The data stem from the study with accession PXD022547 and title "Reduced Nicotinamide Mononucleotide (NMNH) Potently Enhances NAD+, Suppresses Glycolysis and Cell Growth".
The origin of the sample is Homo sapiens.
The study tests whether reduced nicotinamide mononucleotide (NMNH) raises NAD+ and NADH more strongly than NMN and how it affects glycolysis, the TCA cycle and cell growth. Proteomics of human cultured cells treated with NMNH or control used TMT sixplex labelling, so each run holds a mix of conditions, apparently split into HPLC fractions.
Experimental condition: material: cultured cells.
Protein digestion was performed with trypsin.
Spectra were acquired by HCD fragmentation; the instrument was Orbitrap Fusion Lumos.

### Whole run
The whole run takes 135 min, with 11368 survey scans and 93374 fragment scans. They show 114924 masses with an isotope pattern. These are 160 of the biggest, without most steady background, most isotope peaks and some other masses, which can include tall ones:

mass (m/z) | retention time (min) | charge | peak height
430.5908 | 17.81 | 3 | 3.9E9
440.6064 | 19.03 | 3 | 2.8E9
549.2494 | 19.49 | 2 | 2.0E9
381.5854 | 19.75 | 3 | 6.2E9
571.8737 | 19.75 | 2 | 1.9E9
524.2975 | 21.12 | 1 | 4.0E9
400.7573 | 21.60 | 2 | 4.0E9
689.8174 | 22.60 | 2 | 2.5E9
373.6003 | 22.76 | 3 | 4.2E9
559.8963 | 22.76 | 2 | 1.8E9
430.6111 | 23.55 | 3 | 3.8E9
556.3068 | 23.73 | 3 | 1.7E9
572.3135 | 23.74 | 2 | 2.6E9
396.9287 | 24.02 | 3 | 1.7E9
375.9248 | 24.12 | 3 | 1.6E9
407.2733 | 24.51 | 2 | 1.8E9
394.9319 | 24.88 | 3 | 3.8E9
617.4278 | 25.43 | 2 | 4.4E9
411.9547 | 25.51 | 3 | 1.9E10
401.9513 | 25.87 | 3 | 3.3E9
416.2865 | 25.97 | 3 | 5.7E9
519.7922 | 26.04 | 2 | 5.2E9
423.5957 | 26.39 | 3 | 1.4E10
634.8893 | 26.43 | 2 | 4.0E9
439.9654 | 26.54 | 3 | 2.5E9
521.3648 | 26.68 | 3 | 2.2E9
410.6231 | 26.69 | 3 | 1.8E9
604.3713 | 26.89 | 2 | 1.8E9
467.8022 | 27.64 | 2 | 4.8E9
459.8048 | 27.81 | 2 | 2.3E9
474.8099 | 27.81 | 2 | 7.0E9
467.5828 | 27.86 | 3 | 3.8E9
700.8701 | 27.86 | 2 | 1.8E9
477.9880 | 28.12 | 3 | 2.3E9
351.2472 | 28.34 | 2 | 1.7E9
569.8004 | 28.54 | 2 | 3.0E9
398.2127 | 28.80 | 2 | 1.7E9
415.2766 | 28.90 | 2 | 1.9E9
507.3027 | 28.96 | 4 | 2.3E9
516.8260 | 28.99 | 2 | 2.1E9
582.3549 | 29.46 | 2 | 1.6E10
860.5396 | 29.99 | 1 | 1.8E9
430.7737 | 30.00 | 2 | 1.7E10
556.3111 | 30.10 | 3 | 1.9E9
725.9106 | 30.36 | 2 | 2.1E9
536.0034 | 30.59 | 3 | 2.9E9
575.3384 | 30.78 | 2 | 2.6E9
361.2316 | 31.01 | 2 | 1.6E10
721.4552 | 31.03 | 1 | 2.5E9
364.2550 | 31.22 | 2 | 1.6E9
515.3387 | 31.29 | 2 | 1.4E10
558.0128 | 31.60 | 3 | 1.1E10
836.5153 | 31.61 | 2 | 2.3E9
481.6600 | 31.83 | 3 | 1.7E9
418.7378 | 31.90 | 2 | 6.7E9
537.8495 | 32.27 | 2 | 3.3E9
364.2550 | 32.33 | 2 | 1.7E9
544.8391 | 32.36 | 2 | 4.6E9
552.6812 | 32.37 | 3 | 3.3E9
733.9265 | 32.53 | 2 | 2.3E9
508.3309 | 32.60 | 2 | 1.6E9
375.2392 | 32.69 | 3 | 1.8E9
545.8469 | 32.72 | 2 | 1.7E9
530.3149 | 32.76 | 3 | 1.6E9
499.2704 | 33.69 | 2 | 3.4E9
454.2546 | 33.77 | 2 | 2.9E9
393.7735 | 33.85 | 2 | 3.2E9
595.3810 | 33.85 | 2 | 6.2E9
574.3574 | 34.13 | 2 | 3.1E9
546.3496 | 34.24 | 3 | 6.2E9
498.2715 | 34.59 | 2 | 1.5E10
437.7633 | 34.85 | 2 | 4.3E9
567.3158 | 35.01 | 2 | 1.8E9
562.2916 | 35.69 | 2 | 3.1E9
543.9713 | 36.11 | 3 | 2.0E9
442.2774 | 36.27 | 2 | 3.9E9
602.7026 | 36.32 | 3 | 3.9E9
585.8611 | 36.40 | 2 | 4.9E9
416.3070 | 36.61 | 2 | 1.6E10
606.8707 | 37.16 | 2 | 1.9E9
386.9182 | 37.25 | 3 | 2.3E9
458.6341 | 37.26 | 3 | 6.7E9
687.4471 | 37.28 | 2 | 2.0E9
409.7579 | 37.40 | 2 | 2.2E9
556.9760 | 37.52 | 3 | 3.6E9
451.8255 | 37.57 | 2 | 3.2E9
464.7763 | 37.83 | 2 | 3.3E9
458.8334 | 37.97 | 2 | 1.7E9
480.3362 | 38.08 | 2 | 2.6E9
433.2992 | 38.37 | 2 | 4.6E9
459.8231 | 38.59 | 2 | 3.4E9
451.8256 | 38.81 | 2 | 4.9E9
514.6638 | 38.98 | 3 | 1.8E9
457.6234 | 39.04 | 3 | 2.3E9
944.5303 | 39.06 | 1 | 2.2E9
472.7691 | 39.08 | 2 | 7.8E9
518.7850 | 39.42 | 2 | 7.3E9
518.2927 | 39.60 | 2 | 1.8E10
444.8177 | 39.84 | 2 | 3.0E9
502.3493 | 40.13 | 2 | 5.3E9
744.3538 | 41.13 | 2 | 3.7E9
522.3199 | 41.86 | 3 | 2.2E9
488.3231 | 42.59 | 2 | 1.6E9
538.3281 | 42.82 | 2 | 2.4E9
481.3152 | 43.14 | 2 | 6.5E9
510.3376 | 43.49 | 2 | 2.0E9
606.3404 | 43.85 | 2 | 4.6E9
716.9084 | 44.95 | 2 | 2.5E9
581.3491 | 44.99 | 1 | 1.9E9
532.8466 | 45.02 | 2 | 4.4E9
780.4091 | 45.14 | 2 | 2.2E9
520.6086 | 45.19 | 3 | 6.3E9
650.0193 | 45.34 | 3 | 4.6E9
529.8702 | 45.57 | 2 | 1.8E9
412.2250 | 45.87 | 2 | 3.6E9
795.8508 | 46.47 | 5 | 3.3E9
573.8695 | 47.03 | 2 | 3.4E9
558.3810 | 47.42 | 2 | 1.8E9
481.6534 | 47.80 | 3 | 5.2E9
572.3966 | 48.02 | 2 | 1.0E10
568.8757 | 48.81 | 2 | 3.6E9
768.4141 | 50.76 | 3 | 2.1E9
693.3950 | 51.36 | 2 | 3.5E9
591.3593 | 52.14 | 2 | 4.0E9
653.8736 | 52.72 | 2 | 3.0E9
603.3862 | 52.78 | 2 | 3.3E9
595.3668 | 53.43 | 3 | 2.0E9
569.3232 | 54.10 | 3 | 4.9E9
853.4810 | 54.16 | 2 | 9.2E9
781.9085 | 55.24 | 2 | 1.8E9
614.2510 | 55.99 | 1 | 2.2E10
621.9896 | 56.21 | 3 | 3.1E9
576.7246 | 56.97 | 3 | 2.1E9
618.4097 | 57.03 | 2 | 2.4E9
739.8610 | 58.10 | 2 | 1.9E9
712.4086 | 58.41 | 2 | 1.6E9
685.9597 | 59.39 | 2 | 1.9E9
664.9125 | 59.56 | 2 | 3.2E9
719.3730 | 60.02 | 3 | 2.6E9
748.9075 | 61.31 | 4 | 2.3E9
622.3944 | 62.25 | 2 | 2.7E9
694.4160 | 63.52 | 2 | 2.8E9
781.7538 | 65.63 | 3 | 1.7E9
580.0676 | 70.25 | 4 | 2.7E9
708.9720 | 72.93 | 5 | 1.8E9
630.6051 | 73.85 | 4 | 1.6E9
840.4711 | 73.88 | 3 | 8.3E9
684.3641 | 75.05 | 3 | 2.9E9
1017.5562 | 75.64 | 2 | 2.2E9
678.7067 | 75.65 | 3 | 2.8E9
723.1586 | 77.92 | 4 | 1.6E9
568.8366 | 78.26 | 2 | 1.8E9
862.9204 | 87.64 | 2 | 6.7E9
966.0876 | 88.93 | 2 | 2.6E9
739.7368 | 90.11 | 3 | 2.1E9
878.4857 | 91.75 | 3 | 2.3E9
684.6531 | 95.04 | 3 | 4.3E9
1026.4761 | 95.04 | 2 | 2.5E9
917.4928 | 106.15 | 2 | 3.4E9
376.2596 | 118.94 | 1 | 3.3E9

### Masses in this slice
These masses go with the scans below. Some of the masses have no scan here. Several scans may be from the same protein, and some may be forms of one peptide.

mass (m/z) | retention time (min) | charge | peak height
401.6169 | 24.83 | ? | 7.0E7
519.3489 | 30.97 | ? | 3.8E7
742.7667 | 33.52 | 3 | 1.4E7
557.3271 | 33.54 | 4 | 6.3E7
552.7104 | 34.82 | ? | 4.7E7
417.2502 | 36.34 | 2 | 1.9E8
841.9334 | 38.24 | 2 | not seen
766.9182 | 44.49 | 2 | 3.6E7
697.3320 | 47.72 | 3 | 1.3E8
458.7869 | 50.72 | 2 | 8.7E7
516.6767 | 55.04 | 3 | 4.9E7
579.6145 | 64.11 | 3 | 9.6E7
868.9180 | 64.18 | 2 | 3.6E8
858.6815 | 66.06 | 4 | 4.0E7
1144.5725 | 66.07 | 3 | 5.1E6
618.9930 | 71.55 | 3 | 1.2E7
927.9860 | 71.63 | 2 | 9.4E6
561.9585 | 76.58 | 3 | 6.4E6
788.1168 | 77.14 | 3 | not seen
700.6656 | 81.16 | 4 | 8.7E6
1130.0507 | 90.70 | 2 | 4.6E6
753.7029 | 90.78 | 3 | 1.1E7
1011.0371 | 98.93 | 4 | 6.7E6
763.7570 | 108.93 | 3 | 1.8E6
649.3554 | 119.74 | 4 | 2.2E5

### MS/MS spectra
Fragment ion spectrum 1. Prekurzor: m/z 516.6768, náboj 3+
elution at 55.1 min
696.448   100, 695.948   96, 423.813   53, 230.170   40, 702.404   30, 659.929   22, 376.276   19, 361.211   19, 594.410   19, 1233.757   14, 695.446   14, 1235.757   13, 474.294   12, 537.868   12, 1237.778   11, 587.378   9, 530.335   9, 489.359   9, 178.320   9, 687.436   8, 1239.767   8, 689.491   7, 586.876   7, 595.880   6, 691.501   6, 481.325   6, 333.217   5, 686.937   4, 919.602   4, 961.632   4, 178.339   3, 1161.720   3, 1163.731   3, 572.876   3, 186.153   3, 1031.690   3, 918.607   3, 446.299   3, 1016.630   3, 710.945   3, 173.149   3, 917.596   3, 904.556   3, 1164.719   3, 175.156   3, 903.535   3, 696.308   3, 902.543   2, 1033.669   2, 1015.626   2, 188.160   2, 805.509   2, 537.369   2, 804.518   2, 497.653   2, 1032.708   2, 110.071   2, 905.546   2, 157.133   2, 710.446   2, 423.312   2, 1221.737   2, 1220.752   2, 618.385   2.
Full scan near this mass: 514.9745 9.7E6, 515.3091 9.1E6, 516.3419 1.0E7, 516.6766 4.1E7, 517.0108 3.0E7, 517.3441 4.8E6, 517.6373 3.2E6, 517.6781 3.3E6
Top candidate: (tmt)-MIIK(tmt)DLK(tmt), about even, 45%; else (tmt)-MIIDK(tmt)LK(tmt), less likely, 20%
The order of two neighbouring residues is in doubt.
Fragment matches, assuming the first: whole tag 230.170; y_1 376.276; b_1 361.211; y_6^2 594.410; b_2 474.294; y_5^2 537.868; b_3 587.378; b_5^2 530.335; y_2 489.359; b_6^2 586.876; y_4^2 481.325; a_1 333.217; a_2 446.299

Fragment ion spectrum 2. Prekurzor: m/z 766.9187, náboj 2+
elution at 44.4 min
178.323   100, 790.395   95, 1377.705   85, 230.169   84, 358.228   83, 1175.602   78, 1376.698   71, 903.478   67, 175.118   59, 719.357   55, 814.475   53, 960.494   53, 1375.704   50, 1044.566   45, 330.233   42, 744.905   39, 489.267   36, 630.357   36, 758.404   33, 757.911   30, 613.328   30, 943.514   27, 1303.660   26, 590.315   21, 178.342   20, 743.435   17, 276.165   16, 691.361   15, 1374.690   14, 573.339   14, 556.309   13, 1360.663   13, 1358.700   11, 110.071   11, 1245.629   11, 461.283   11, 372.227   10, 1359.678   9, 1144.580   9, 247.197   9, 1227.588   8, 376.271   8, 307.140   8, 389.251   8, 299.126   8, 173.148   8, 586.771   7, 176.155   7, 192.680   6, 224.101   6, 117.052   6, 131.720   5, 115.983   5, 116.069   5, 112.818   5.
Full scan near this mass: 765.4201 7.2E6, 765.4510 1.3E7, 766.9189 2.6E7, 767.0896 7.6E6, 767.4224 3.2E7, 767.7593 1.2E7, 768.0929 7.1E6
Top candidate: (tmt)-QMTEAIGPSTIR, almost certain, 99%
Fragment matches: b_5 790.395; whole tag 230.169; b_1 358.228; y_11 1175.602; b_6 903.478; y_1 175.118; b_4 719.357; y_8 814.475; b_7 960.494; y_10 1044.566; a_1 330.233; b_2 489.267; y_6 630.357; p-NH3^2 758.404; p-H2O^2 757.911; y_6-NH3 613.328; y_9 943.514; b_3 590.315; y_7 743.435; a_4 691.361; y_5 573.339; y_5-NH3 556.309; b_11 1358.700; b_10 1245.629; y_7^2 372.227; b_9 1144.580; y_3 389.251

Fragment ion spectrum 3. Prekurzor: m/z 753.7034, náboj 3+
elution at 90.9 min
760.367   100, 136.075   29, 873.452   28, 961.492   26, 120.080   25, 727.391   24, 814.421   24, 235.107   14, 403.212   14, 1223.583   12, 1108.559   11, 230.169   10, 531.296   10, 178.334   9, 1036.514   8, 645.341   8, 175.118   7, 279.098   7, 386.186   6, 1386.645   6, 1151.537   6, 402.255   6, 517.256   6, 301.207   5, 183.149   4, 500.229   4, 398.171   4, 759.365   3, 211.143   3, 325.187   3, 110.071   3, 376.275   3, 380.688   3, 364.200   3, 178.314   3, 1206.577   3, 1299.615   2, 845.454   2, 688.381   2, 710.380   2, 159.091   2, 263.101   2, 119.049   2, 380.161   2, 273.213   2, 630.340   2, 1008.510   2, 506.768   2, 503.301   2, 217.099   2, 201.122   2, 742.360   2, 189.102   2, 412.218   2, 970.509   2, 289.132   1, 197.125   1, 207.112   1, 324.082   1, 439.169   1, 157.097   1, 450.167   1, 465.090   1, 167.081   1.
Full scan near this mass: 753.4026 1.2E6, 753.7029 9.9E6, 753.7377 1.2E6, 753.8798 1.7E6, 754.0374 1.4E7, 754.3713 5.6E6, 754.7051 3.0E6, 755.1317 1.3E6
Top candidate: (tmt)-ATENDIYN(deam)FFSPLNPMR, almost certain, 99%
Fragment matches: b_5 760.367; imm. Y 136.075; b_6 873.452; y_8 961.492; imm. F 120.080; y_6 727.391; y_7 814.421; internal FS 235.107; y_3 403.212; y_10 1223.583; y_9 1108.559; whole tag 230.169; b_3 531.296; b_7 1036.514; b_4 645.341; y_1 175.118; internal YN(deam) 279.098; y_3-NH3 386.186; y_11 1386.645; b_8 1151.537; b_2 402.255; y_4 517.256; b_1 301.207; internal PL-CO 183.149; y_4-NH3 500.229; internal PL 211.143; internal PLN 325.187; y_6^2 364.200; a_6 845.454; internal N(deam)F 263.101; a_1 273.213; y_5 630.340; a_3 503.301; internal FS-H2O 217.099; b_5-H2O 742.360; internal SPLN 412.218; y_2-NH3 289.132; internal FS-CO 207.112

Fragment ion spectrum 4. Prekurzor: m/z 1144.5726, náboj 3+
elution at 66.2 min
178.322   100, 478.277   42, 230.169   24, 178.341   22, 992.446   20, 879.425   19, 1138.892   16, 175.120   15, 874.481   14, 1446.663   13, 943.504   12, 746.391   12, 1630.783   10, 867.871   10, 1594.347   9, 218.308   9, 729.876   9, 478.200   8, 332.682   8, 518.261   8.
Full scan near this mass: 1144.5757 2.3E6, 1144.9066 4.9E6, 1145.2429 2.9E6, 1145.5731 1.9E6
Top candidate: (tmt)-SNSVEMDWVLK(tmt)HTGPNSPDTANDGFVR, highly likely, 90%
Fragment matches: y_4 478.277; whole tag 230.169; b_7 992.446; y_8 879.425; p-NH3^3 1138.892; y_1 175.120; b_11^2 874.481; y_14 1446.663; b_5 746.391

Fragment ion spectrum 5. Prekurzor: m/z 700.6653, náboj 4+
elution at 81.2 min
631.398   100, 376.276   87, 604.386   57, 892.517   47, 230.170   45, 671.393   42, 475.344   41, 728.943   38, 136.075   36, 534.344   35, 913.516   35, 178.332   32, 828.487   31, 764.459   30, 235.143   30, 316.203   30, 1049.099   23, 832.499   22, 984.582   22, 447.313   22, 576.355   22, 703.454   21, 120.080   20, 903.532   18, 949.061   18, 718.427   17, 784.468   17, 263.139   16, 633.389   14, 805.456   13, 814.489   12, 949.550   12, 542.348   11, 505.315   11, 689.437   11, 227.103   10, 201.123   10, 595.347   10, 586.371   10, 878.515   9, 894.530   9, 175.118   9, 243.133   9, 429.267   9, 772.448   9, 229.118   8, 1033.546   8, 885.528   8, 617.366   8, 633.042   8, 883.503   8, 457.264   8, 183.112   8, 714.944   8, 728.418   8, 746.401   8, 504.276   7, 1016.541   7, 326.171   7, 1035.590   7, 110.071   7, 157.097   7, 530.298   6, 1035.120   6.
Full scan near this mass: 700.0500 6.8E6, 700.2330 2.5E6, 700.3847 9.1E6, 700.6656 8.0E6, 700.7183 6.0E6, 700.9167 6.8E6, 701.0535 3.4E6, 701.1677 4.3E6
Top candidate: (tmt)-AQLELEVSK(tmt)AQQLAEVEVK(tmt), almost certain, 99%
Fragment matches: y_1 376.276; y_3 604.386; b_12^2 892.517; whole tag 230.170; b_4 671.393; y_2 475.344; b_9^2 728.943; b_6 913.516; b_11^2 828.487; b_10^2 764.459; b_15^2 1049.099; y_5 832.499; b_14^2 984.582; y_4 703.454; y_6 903.532; b_13^2 949.061; b_5 784.468; y_5-H2O 814.489; b_3 542.348; internal EV-CO 201.123; y_3-H2O 586.371; y_12^2 894.530; internal LE 243.133; b_2 429.267; internal EV 229.118; y_6-H2O 885.528; b_12-H2O^2 883.503

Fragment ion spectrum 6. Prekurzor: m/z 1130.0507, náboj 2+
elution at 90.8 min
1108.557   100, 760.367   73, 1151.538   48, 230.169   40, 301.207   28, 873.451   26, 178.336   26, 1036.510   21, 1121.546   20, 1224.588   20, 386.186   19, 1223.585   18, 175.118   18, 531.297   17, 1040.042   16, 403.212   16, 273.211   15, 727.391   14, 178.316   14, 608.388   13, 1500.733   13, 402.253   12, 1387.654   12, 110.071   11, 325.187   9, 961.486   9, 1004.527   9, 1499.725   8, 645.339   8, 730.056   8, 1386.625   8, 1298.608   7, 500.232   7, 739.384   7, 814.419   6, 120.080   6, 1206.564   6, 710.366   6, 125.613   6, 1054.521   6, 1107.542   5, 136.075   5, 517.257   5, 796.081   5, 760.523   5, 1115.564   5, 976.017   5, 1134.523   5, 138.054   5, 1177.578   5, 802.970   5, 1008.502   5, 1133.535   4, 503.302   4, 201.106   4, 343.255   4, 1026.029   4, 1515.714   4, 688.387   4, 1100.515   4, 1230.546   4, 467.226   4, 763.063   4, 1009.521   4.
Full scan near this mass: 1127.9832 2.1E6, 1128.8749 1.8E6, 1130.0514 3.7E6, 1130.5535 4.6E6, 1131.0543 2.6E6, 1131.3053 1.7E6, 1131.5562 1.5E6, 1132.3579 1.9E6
Same neutral mass as scan 3, at another charge and at about the same time. Shared peaks include scan 3's y_1, y_3, y_4, y_6, y_7, y_8, y_9 and y_10.
Top candidate: (tmt)-ATENDIYN(deam)FFSPLNPMR, almost certain, 99%
Fragment matches: y_9 1108.557; b_5 760.367; b_8 1151.538; whole tag 230.169; b_1 301.207; b_6 873.451; b_7 1036.510; p-NH3^2 1121.546; y_10 iso1 1224.588; y_3-NH3 386.186; y_10 1223.585; y_1 175.118; b_3 531.297; y_3 403.212; a_1 273.211; y_6 727.391; y_12 iso1 1500.733; b_2 402.253; internal PLN 325.187; y_8 961.486; y_12 1499.725; b_4 645.339; b_9 1298.608; y_4-NH3 500.232; y_7 814.419; imm. F 120.080; y_10-NH3 1206.564; y_6-NH3 710.366; imm. Y 136.075; y_4 517.257; b_8-NH3 1134.523; b_8-H2O 1133.535; a_3 503.302

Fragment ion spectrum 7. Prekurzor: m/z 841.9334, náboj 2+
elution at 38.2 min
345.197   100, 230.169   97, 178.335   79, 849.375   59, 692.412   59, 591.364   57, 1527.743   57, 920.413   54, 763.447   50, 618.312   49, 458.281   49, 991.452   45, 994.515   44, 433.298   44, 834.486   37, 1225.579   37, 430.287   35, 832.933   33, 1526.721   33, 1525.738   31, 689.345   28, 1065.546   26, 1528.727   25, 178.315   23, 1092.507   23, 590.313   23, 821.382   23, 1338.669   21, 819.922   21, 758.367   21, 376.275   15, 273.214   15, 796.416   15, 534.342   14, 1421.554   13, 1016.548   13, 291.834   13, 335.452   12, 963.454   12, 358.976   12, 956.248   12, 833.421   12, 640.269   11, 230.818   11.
Top candidate: (tmt)-DIC(cam)AC(cam)AATGTGK(tmt), almost certain, 99%
Fragment matches: b_1 345.197; whole tag 230.169; b_5 849.375; y_5 692.412; y_4 591.364; b_6 920.413; y_6 763.447; b_3 618.312; b_2 458.281; b_7 991.452; y_8 994.515; y_2 433.298; y_7 834.486; y_10 1225.579; a_2 430.287; p-H2O^2 832.933; b_4 689.345; y_9 1065.546; b_8 1092.507; a_3 590.313; a_5 821.382; y_11 1338.669; y_1 376.275; y_3 534.342; a_7 963.454; p-NH3^2 833.421

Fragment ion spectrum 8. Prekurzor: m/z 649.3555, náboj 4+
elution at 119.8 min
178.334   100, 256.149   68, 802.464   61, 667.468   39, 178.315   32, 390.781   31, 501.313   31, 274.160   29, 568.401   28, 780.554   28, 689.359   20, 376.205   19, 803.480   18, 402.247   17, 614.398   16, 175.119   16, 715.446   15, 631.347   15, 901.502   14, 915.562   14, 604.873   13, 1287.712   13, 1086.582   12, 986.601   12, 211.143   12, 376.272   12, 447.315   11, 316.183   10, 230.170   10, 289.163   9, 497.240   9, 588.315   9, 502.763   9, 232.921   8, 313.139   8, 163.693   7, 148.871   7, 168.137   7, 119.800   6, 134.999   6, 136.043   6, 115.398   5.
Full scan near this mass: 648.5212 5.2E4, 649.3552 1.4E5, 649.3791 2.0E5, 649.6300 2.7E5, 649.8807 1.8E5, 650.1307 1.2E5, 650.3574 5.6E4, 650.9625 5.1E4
Top candidate: unidentified

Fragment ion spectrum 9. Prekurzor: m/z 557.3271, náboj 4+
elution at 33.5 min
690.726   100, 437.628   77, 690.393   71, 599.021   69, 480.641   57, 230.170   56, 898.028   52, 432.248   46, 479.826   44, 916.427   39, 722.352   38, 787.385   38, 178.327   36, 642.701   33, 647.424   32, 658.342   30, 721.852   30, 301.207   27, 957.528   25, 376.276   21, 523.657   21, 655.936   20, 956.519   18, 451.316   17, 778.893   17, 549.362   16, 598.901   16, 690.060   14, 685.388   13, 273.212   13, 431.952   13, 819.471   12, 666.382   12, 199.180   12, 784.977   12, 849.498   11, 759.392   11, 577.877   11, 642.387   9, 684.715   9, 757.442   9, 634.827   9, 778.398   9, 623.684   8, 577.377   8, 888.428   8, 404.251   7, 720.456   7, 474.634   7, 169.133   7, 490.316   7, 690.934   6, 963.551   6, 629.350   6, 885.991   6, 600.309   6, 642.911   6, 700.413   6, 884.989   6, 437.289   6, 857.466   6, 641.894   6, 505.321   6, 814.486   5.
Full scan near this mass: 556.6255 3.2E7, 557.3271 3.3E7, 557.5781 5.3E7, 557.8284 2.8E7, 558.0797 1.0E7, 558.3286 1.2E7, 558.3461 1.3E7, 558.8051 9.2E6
Top candidate: (tmt)-AMPEEEPVRGPAK(tmt)K(tmt), almost certain, 99%
Fragment matches: y_8^3 437.628; y_12^3 599.021; y_9^3 480.641; whole tag 230.170; y_12^2 898.028; b_2 432.248; y_5^2 479.826; b_6 916.427; b_5 787.385; y_13^3 642.701; y_8-NH3^2 647.424; b_4 658.342; b_1 301.207; y_1 376.276; y_10^3 523.657; y_8^2 655.936; y_4^2 451.316; y_6-NH3^2 549.362; y_7-NH3^2 598.901; a_1 273.212; y_10^2 784.977; y_11^2 849.498; a_5 759.392; b_9^2 634.827; a_6 888.428; a_2 404.251; y_9^2 720.456; y_13^2 963.551

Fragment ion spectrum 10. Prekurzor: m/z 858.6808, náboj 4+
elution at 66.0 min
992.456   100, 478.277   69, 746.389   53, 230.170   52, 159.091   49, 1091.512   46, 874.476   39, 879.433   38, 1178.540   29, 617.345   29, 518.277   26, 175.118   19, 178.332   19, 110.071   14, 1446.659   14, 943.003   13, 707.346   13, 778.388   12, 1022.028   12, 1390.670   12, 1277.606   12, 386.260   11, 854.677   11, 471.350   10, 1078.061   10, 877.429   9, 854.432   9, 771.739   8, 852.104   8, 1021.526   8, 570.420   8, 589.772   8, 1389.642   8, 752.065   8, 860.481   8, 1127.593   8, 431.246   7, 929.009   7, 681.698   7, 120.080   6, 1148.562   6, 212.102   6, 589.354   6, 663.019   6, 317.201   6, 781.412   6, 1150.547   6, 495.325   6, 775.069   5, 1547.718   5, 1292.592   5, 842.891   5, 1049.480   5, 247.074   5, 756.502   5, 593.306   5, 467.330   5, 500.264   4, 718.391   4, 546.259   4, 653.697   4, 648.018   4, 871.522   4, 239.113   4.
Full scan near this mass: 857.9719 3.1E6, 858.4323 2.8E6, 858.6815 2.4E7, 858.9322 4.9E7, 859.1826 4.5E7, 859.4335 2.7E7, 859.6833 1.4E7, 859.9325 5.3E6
The same neutral mass as scan 4, in a different charge state and at about the same time. The peaks in common include that scan's b_5, b_7, b_11^2, y_1, y_4, y_8 and y_14.
Top candidate: (tmt)-SNSVEMDWVLK(tmt)HTGPNSPDTANDGFVR, almost certain, 99%
Fragment matches: b_7 992.456; y_4 478.277; b_5 746.389; whole tag 230.170; imm. W 159.091; y_10 1091.512; b_11^2 874.476; y_8 879.433; b_8 1178.540; b_4 617.345; b_3 518.277; y_1 175.118; imm. H 110.071; y_14 1446.659; b_12^2 943.003; y_6 707.346; y_7 778.388; b_14^2 1022.028; b_10 1390.670; b_9 1277.606; p-NH3^4 iso1 854.677; internal LK(tmt) 471.350; y_18^2 1078.061; b_6 877.429; p-NH3^4 854.432; y_17^2 1021.526; internal VLK(tmt) 570.420; y_11^2 589.772; y_13 1389.642; b_16^3 752.065; b_16^2 1127.593; b_2 431.246; b_14^3 681.698; imm. F 120.080; internal PN 212.102; a_4 589.354; b_1 317.201; a_8 1150.547; internal K(tmt)H 495.325; y_15 1547.718; y_12 1292.592; y_16^2 842.891; internal MD 247.074; internal WVLK(tmt) 756.502; y_5 593.306; internal K(tmt)H-CO 467.330; b_3-H2O 500.264; a_5 718.391; y_10^2 546.259; internal HT 239.113

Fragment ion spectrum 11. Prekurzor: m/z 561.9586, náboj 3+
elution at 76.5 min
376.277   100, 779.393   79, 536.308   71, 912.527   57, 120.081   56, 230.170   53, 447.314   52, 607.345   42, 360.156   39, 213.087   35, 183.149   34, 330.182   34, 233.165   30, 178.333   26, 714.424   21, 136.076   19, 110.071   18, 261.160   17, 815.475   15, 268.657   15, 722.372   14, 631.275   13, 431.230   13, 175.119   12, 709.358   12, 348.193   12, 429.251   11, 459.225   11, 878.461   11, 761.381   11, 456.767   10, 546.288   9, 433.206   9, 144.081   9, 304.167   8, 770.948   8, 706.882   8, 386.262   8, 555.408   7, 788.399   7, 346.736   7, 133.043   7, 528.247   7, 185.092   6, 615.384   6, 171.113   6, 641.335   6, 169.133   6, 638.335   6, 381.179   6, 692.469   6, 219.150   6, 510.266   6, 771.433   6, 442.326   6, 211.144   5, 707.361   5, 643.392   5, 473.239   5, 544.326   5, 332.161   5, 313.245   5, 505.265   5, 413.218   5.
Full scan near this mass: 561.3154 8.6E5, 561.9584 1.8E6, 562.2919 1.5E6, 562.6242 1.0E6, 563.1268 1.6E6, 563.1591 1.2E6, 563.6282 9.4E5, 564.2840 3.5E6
Top candidate: LFSVPDFVGDAC(cam)K(tmt), almost certain, 99%
Fragment matches: y_1 376.277; y_5 779.393; y_2 536.308; imm. F 120.081; whole tag 230.170; y_3 607.345; internal PDF 360.156; internal PD 213.087; b_3-H2O 330.182; a_2 233.165; b_2 261.160; y_2^2 268.657; y_4 722.372; internal PDFVGD 631.275; internal FSVP 431.230; b_3 348.193; b_4-H2O 429.251; internal VPDF 459.225; y_6 878.461; y_5-H2O 761.381; internal FVG 304.167; b_7-H2O 788.399; imm. C(cam) 133.043; internal PD-CO 185.092; b_6-H2O 641.335

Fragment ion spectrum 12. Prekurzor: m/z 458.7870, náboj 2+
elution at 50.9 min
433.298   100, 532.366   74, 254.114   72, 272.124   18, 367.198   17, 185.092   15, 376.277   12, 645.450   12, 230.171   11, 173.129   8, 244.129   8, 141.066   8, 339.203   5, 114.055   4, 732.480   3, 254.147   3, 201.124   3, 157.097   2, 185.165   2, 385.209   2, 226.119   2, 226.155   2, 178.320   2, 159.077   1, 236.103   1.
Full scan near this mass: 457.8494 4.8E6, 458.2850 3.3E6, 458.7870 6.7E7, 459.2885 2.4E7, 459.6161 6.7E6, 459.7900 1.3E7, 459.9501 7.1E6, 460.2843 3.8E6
Top candidate: (ac)-AASLVGK(tmt), almost certain, 99%
Fragment matches: y_2 433.298; y_3 532.366; b_3-H2O 254.114; b_3 272.124; b_4-H2O 367.198; b_2 185.092; y_1 376.277; y_4 645.450; whole tag 230.171; internal SL-CO 173.129; a_3 244.129; internal AS-H2O 141.066; b_1 114.055; y_5 732.480; internal SL 201.124; a_2 157.097; b_4 385.209; internal AS 159.077

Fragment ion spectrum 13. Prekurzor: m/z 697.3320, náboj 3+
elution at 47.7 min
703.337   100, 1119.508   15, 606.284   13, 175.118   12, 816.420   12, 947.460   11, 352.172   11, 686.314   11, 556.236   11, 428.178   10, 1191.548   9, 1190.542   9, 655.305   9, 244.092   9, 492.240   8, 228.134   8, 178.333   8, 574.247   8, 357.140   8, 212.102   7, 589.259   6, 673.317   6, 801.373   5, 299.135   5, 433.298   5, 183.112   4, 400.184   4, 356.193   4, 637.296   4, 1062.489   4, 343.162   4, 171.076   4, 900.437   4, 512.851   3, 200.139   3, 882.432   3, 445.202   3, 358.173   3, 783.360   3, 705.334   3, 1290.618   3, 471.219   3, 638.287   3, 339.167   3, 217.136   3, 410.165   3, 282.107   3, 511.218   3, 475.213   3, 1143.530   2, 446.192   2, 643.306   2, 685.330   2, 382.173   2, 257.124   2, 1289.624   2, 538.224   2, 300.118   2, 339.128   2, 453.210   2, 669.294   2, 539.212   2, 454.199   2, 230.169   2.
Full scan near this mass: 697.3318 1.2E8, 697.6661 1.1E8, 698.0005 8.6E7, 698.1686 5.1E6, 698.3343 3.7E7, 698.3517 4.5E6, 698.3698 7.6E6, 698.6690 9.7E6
Top candidate: unidentified

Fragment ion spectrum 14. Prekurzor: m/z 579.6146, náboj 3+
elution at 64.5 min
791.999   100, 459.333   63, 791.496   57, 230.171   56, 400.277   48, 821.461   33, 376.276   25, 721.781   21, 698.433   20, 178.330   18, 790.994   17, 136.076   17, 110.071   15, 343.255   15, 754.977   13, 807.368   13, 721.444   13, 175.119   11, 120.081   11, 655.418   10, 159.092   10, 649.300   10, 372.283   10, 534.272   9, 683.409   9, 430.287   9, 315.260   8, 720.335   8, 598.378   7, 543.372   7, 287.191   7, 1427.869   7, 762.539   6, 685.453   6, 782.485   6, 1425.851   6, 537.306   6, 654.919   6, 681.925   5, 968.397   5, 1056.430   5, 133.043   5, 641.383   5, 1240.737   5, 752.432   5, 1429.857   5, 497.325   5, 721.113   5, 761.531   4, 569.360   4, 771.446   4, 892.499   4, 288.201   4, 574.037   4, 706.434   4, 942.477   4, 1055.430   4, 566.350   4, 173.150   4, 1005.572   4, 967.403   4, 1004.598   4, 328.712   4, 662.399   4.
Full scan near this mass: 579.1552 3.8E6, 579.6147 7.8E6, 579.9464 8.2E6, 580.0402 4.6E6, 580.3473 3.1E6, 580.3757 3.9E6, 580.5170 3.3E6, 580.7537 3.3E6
Top candidate: (tmt)-GLPWSC(cam)SADEVMR, almost certain, 99%
Fragment matches: whole tag 230.171; b_2 400.277; y_7 807.368; y_1 175.119; a_4 655.418; imm. W 159.092; y_5 649.300; a_2 372.283; y_4 534.272; b_4 683.409; y_6 720.335; b_1 287.191; imm. C(cam) 133.043; b_5-H2O 752.432; b_3 497.325; y_8 967.403

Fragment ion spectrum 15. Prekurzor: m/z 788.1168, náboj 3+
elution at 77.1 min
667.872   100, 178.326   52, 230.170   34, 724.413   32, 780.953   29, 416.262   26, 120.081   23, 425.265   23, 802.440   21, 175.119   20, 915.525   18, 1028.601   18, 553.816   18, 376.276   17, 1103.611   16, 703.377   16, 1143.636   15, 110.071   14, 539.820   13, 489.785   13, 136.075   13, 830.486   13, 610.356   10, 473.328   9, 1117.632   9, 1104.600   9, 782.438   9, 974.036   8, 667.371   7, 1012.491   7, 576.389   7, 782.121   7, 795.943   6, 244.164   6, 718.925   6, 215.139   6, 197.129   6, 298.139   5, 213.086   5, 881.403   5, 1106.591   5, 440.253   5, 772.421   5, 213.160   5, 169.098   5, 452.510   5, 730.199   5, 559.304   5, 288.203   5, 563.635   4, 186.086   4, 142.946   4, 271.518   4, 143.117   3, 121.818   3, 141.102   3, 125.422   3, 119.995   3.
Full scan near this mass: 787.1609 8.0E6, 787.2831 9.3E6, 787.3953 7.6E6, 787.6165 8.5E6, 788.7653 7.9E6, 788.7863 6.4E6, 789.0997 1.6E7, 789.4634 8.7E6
Top candidate: (tmt)-FK(tmt)DEQIDILVATDVAAR, almost certain, 99%
Fragment matches: b_7^2 667.872; whole tag 230.170; b_8^2 724.413; b_9^2 780.953; y_4 416.262; imm. F 120.081; b_3^2 425.265; y_8 802.440; y_1 175.119; y_9 915.525; y_10 1028.601; b_5^2 553.816; y_7 703.377; y_11 1143.636; b_4^2 489.785; b_10^2 830.486; b_6^2 610.356; p-NH3^3 782.438; b_13^2 974.036; p-H2O^3 782.121; internal LV 213.160

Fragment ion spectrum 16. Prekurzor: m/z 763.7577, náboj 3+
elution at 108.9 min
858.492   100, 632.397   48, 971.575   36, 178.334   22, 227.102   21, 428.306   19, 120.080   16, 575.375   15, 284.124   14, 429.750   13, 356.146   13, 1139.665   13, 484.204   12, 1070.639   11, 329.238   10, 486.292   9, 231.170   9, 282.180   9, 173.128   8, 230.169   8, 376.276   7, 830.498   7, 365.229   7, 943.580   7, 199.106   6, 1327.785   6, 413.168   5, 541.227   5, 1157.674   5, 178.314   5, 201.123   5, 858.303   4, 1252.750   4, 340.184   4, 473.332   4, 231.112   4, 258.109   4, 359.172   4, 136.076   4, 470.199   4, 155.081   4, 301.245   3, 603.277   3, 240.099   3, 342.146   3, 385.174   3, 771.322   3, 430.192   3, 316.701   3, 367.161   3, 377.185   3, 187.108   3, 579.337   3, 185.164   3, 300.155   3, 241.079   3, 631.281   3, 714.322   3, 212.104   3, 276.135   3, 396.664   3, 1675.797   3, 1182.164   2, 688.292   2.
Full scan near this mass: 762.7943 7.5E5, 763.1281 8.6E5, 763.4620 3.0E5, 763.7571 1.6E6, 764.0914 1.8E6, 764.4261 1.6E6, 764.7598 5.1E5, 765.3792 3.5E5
Top candidate: (tmt)-VVFGPELVSLGPEEQFTVL, almost certain, 99%
Fragment matches: b_6 858.492; b_4 632.397; b_7 971.575; internal PE 227.102; b_2 428.306; imm. F 120.080; b_3 575.375; internal GPE 284.124; internal PEE 356.146; b_9-H2O 1139.665; internal PEEQ 484.204; b_8 1070.639; b_1 329.238; y_2 231.170; internal SL-CO 173.128; whole tag 230.169; a_6 830.498; a_7 943.580; internal PE-CO 199.106; b_11 1327.785; internal GPEE 413.168; b_9 1157.674; internal SL 201.123; b_10-H2O 1252.750; internal PEL 340.184; internal EQ 258.109; internal GP 155.081; a_1 301.245; internal EQ-H2O 240.099; internal VS 187.108; internal QF 276.135

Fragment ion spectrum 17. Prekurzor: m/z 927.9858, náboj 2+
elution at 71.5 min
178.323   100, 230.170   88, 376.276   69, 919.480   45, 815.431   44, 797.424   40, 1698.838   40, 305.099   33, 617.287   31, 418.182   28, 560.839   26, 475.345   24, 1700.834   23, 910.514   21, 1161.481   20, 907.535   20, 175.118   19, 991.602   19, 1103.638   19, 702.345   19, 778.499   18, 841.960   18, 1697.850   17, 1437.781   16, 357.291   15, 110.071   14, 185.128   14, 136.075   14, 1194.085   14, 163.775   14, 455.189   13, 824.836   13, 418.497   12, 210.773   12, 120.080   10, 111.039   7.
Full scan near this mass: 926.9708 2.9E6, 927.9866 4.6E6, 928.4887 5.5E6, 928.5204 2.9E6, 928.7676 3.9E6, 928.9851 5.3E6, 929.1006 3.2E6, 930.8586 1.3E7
Top candidate: (ac)-MMLSTEGREGFVVK(tmt), almost certain, 99%
Fragment matches: whole tag 230.170; y_1 376.276; p-NH3^2 919.480; b_2 305.099; b_3 418.182; y_8^2 560.839; y_2 475.345; y_6 907.535; y_8-NH3 1103.638; y_5 778.499; y_11 1437.781; imm. F 120.080

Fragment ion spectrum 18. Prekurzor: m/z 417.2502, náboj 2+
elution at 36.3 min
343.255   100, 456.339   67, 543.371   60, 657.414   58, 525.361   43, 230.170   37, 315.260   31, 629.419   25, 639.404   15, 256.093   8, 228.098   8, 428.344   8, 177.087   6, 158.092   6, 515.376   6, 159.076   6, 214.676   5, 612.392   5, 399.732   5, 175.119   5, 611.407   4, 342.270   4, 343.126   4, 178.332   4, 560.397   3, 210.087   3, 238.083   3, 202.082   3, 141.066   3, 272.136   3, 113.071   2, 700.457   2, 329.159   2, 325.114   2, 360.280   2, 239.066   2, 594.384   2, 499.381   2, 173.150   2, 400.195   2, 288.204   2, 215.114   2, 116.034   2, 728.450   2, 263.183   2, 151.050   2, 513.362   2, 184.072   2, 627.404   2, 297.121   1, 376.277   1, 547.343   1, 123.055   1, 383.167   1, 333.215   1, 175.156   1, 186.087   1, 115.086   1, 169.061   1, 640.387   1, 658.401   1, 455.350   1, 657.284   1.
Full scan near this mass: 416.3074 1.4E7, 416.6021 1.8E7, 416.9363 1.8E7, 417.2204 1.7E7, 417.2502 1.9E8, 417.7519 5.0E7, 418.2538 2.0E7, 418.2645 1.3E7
Top candidate: no reliable match

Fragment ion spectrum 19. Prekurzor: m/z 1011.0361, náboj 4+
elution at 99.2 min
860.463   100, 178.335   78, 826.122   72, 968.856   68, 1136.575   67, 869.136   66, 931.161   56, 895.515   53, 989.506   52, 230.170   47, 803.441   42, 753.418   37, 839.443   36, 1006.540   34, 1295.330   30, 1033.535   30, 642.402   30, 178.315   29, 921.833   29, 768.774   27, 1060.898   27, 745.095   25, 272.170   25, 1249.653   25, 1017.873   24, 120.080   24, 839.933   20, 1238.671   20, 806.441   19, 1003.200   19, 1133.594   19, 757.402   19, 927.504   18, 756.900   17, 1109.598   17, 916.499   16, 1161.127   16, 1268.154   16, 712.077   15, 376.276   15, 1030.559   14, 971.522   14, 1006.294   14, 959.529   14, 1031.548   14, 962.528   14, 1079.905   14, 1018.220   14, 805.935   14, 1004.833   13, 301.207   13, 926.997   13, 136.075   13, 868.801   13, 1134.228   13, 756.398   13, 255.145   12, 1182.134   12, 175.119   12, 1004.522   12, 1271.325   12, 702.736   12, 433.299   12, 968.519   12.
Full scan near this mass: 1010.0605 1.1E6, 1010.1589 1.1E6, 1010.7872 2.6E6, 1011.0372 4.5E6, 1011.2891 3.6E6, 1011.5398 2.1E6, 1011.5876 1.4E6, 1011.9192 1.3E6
Top candidate: (tmt)-ALLDFEDK(tmt)DGDK(tmt)VVAGDEWLFEGPGTYIPR at M+1, almost certain, 99%
Fragment matches: y_8 860.463; b_17^3 826.122; b_20^3 968.856; y_10 1136.575; b_18^3 869.136; b_19^3 931.161; y_9 989.506; whole tag 230.170; y_7 803.441; b_9^2 753.418; b_11^2 839.443; p-NH3^4 1006.540; b_7 1033.535; b_4 642.402; b_15^3 768.774; b_22^3 1060.898; b_14^3 745.095; y_2 272.170; y_11 1249.653; b_21^3 1017.873; imm. F 120.080; b_17^2 1238.671; y_23^3 1003.200; y_26^3 1133.594; y_21^2 1268.154; b_13^3 712.077; p-H2O^4 1006.294; b_23^3 1079.905; b_1 301.207; imm. Y 136.075; y_2-NH3 255.145; y_19^2 1182.134; y_1 175.119

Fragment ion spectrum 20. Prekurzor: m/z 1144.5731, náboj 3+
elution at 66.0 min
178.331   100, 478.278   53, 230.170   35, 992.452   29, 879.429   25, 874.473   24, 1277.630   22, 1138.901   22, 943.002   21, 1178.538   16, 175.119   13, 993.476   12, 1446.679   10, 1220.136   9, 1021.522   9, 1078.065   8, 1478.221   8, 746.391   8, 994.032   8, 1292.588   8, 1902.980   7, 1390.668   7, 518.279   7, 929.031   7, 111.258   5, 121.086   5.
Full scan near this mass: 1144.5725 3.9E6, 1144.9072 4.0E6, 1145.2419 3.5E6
Same precursor as scan 4 and at about the same time. Shared peaks include that scan's b_5, b_7, b_11^2, y_1, y_4, y_8 and y_14.
Top candidate: (tmt)-SNSVEMDWVLK(tmt)HTGPNSPDTANDGFVR, almost certain, 99%
Fragment matches: y_4 478.278; whole tag 230.170; b_7 992.452; y_8 879.429; b_11^2 874.473; p-NH3^3 1138.901; b_12^2 943.002; b_8 1178.538; y_1 175.119; y_14 1446.679; y_17^2 1021.522; y_18^2 1078.065; b_5 746.391; y_12 1292.588; b_10 1390.668; b_3 518.279

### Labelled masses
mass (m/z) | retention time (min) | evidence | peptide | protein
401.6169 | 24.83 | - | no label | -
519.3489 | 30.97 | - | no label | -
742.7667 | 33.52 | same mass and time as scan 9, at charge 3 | (tmt)-AMPEEEPVRGPAK(tmt)K(tmt) | DDX27
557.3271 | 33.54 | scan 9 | (tmt)-AMPEEEPVRGPAK(tmt)K(tmt) | DDX27
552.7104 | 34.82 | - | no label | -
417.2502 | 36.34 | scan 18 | no label | -
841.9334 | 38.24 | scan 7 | (tmt)-DIC(cam)AC(cam)AATGTGK(tmt) | DDX27
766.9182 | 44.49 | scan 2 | (tmt)-QMTEAIGPSTIR | MVP
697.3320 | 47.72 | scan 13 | no label | -
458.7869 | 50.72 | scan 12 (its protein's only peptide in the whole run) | (ac)-AASLVGK(tmt) | ITPA (rests on one peptide)
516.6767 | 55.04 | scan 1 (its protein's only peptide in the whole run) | (tmt)-MIIK(tmt)DLK(tmt) (only a guess) | LIG4, if the peptide is right (rests on one peptide)
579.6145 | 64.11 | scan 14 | (tmt)-GLPWSC(cam)SADEVMR | HNRNPH2
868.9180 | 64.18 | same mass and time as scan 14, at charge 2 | (tmt)-GLPWSC(cam)SADEVMR | HNRNPH2
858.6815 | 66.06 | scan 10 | (tmt)-SNSVEMDWVLK(tmt)HTGPNSPDTANDGFVR | HNRNPH2
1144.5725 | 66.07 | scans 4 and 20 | (tmt)-SNSVEMDWVLK(tmt)HTGPNSPDTANDGFVR | HNRNPH2
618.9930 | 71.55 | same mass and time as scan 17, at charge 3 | (ac)-MMLSTEGREGFVVK(tmt) | HNRNPH2
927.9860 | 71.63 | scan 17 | (ac)-MMLSTEGREGFVVK(tmt) | HNRNPH2
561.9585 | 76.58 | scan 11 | LFSVPDFVGDAC(cam)K(tmt) | MVP
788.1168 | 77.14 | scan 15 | (tmt)-FK(tmt)DEQIDILVATDVAAR | DDX27
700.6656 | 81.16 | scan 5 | (tmt)-AQLELEVSK(tmt)AQQLAEVEVK(tmt) | MVP
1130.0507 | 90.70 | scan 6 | (tmt)-ATENDIYN(deam)FFSPLNPMR | HNRNPH2
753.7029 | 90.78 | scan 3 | (tmt)-ATENDIYN(deam)FFSPLNPMR | HNRNPH2
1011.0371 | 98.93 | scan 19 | (tmt)-ALLDFEDK(tmt)DGDK(tmt)VVAGDEWLFEGPGTYIPR at M+1 | MVP
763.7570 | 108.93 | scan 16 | (tmt)-VVFGPELVSLGPEEQFTVL | MVP
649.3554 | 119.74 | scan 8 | no label | -

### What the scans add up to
- Scans 2, 5, 11, 16 and 19: 5 peptides of Major vault protein (MVP, Q14764). These scans cover residues 125-154, 480-498, 561-573, 775-793 and 797-808 of its 893 residues.
- Scans 3, 4, 6, 10, 14, 17 and 20: 4 peptides of Heterogeneous nuclear ribonucleoprotein H2 (HNRNPH2, P55795). These scans cover residues 1-14, 17-29, 88-114 and 300-316 of its 449 residues.
- Scans 7, 9 and 15: 3 peptides of Probable ATP-dependent RNA helicase DDX27 (DDX27, Q96GQ7). These scans cover residues 226-237, 478-494 and 695-708 of its 765 residues.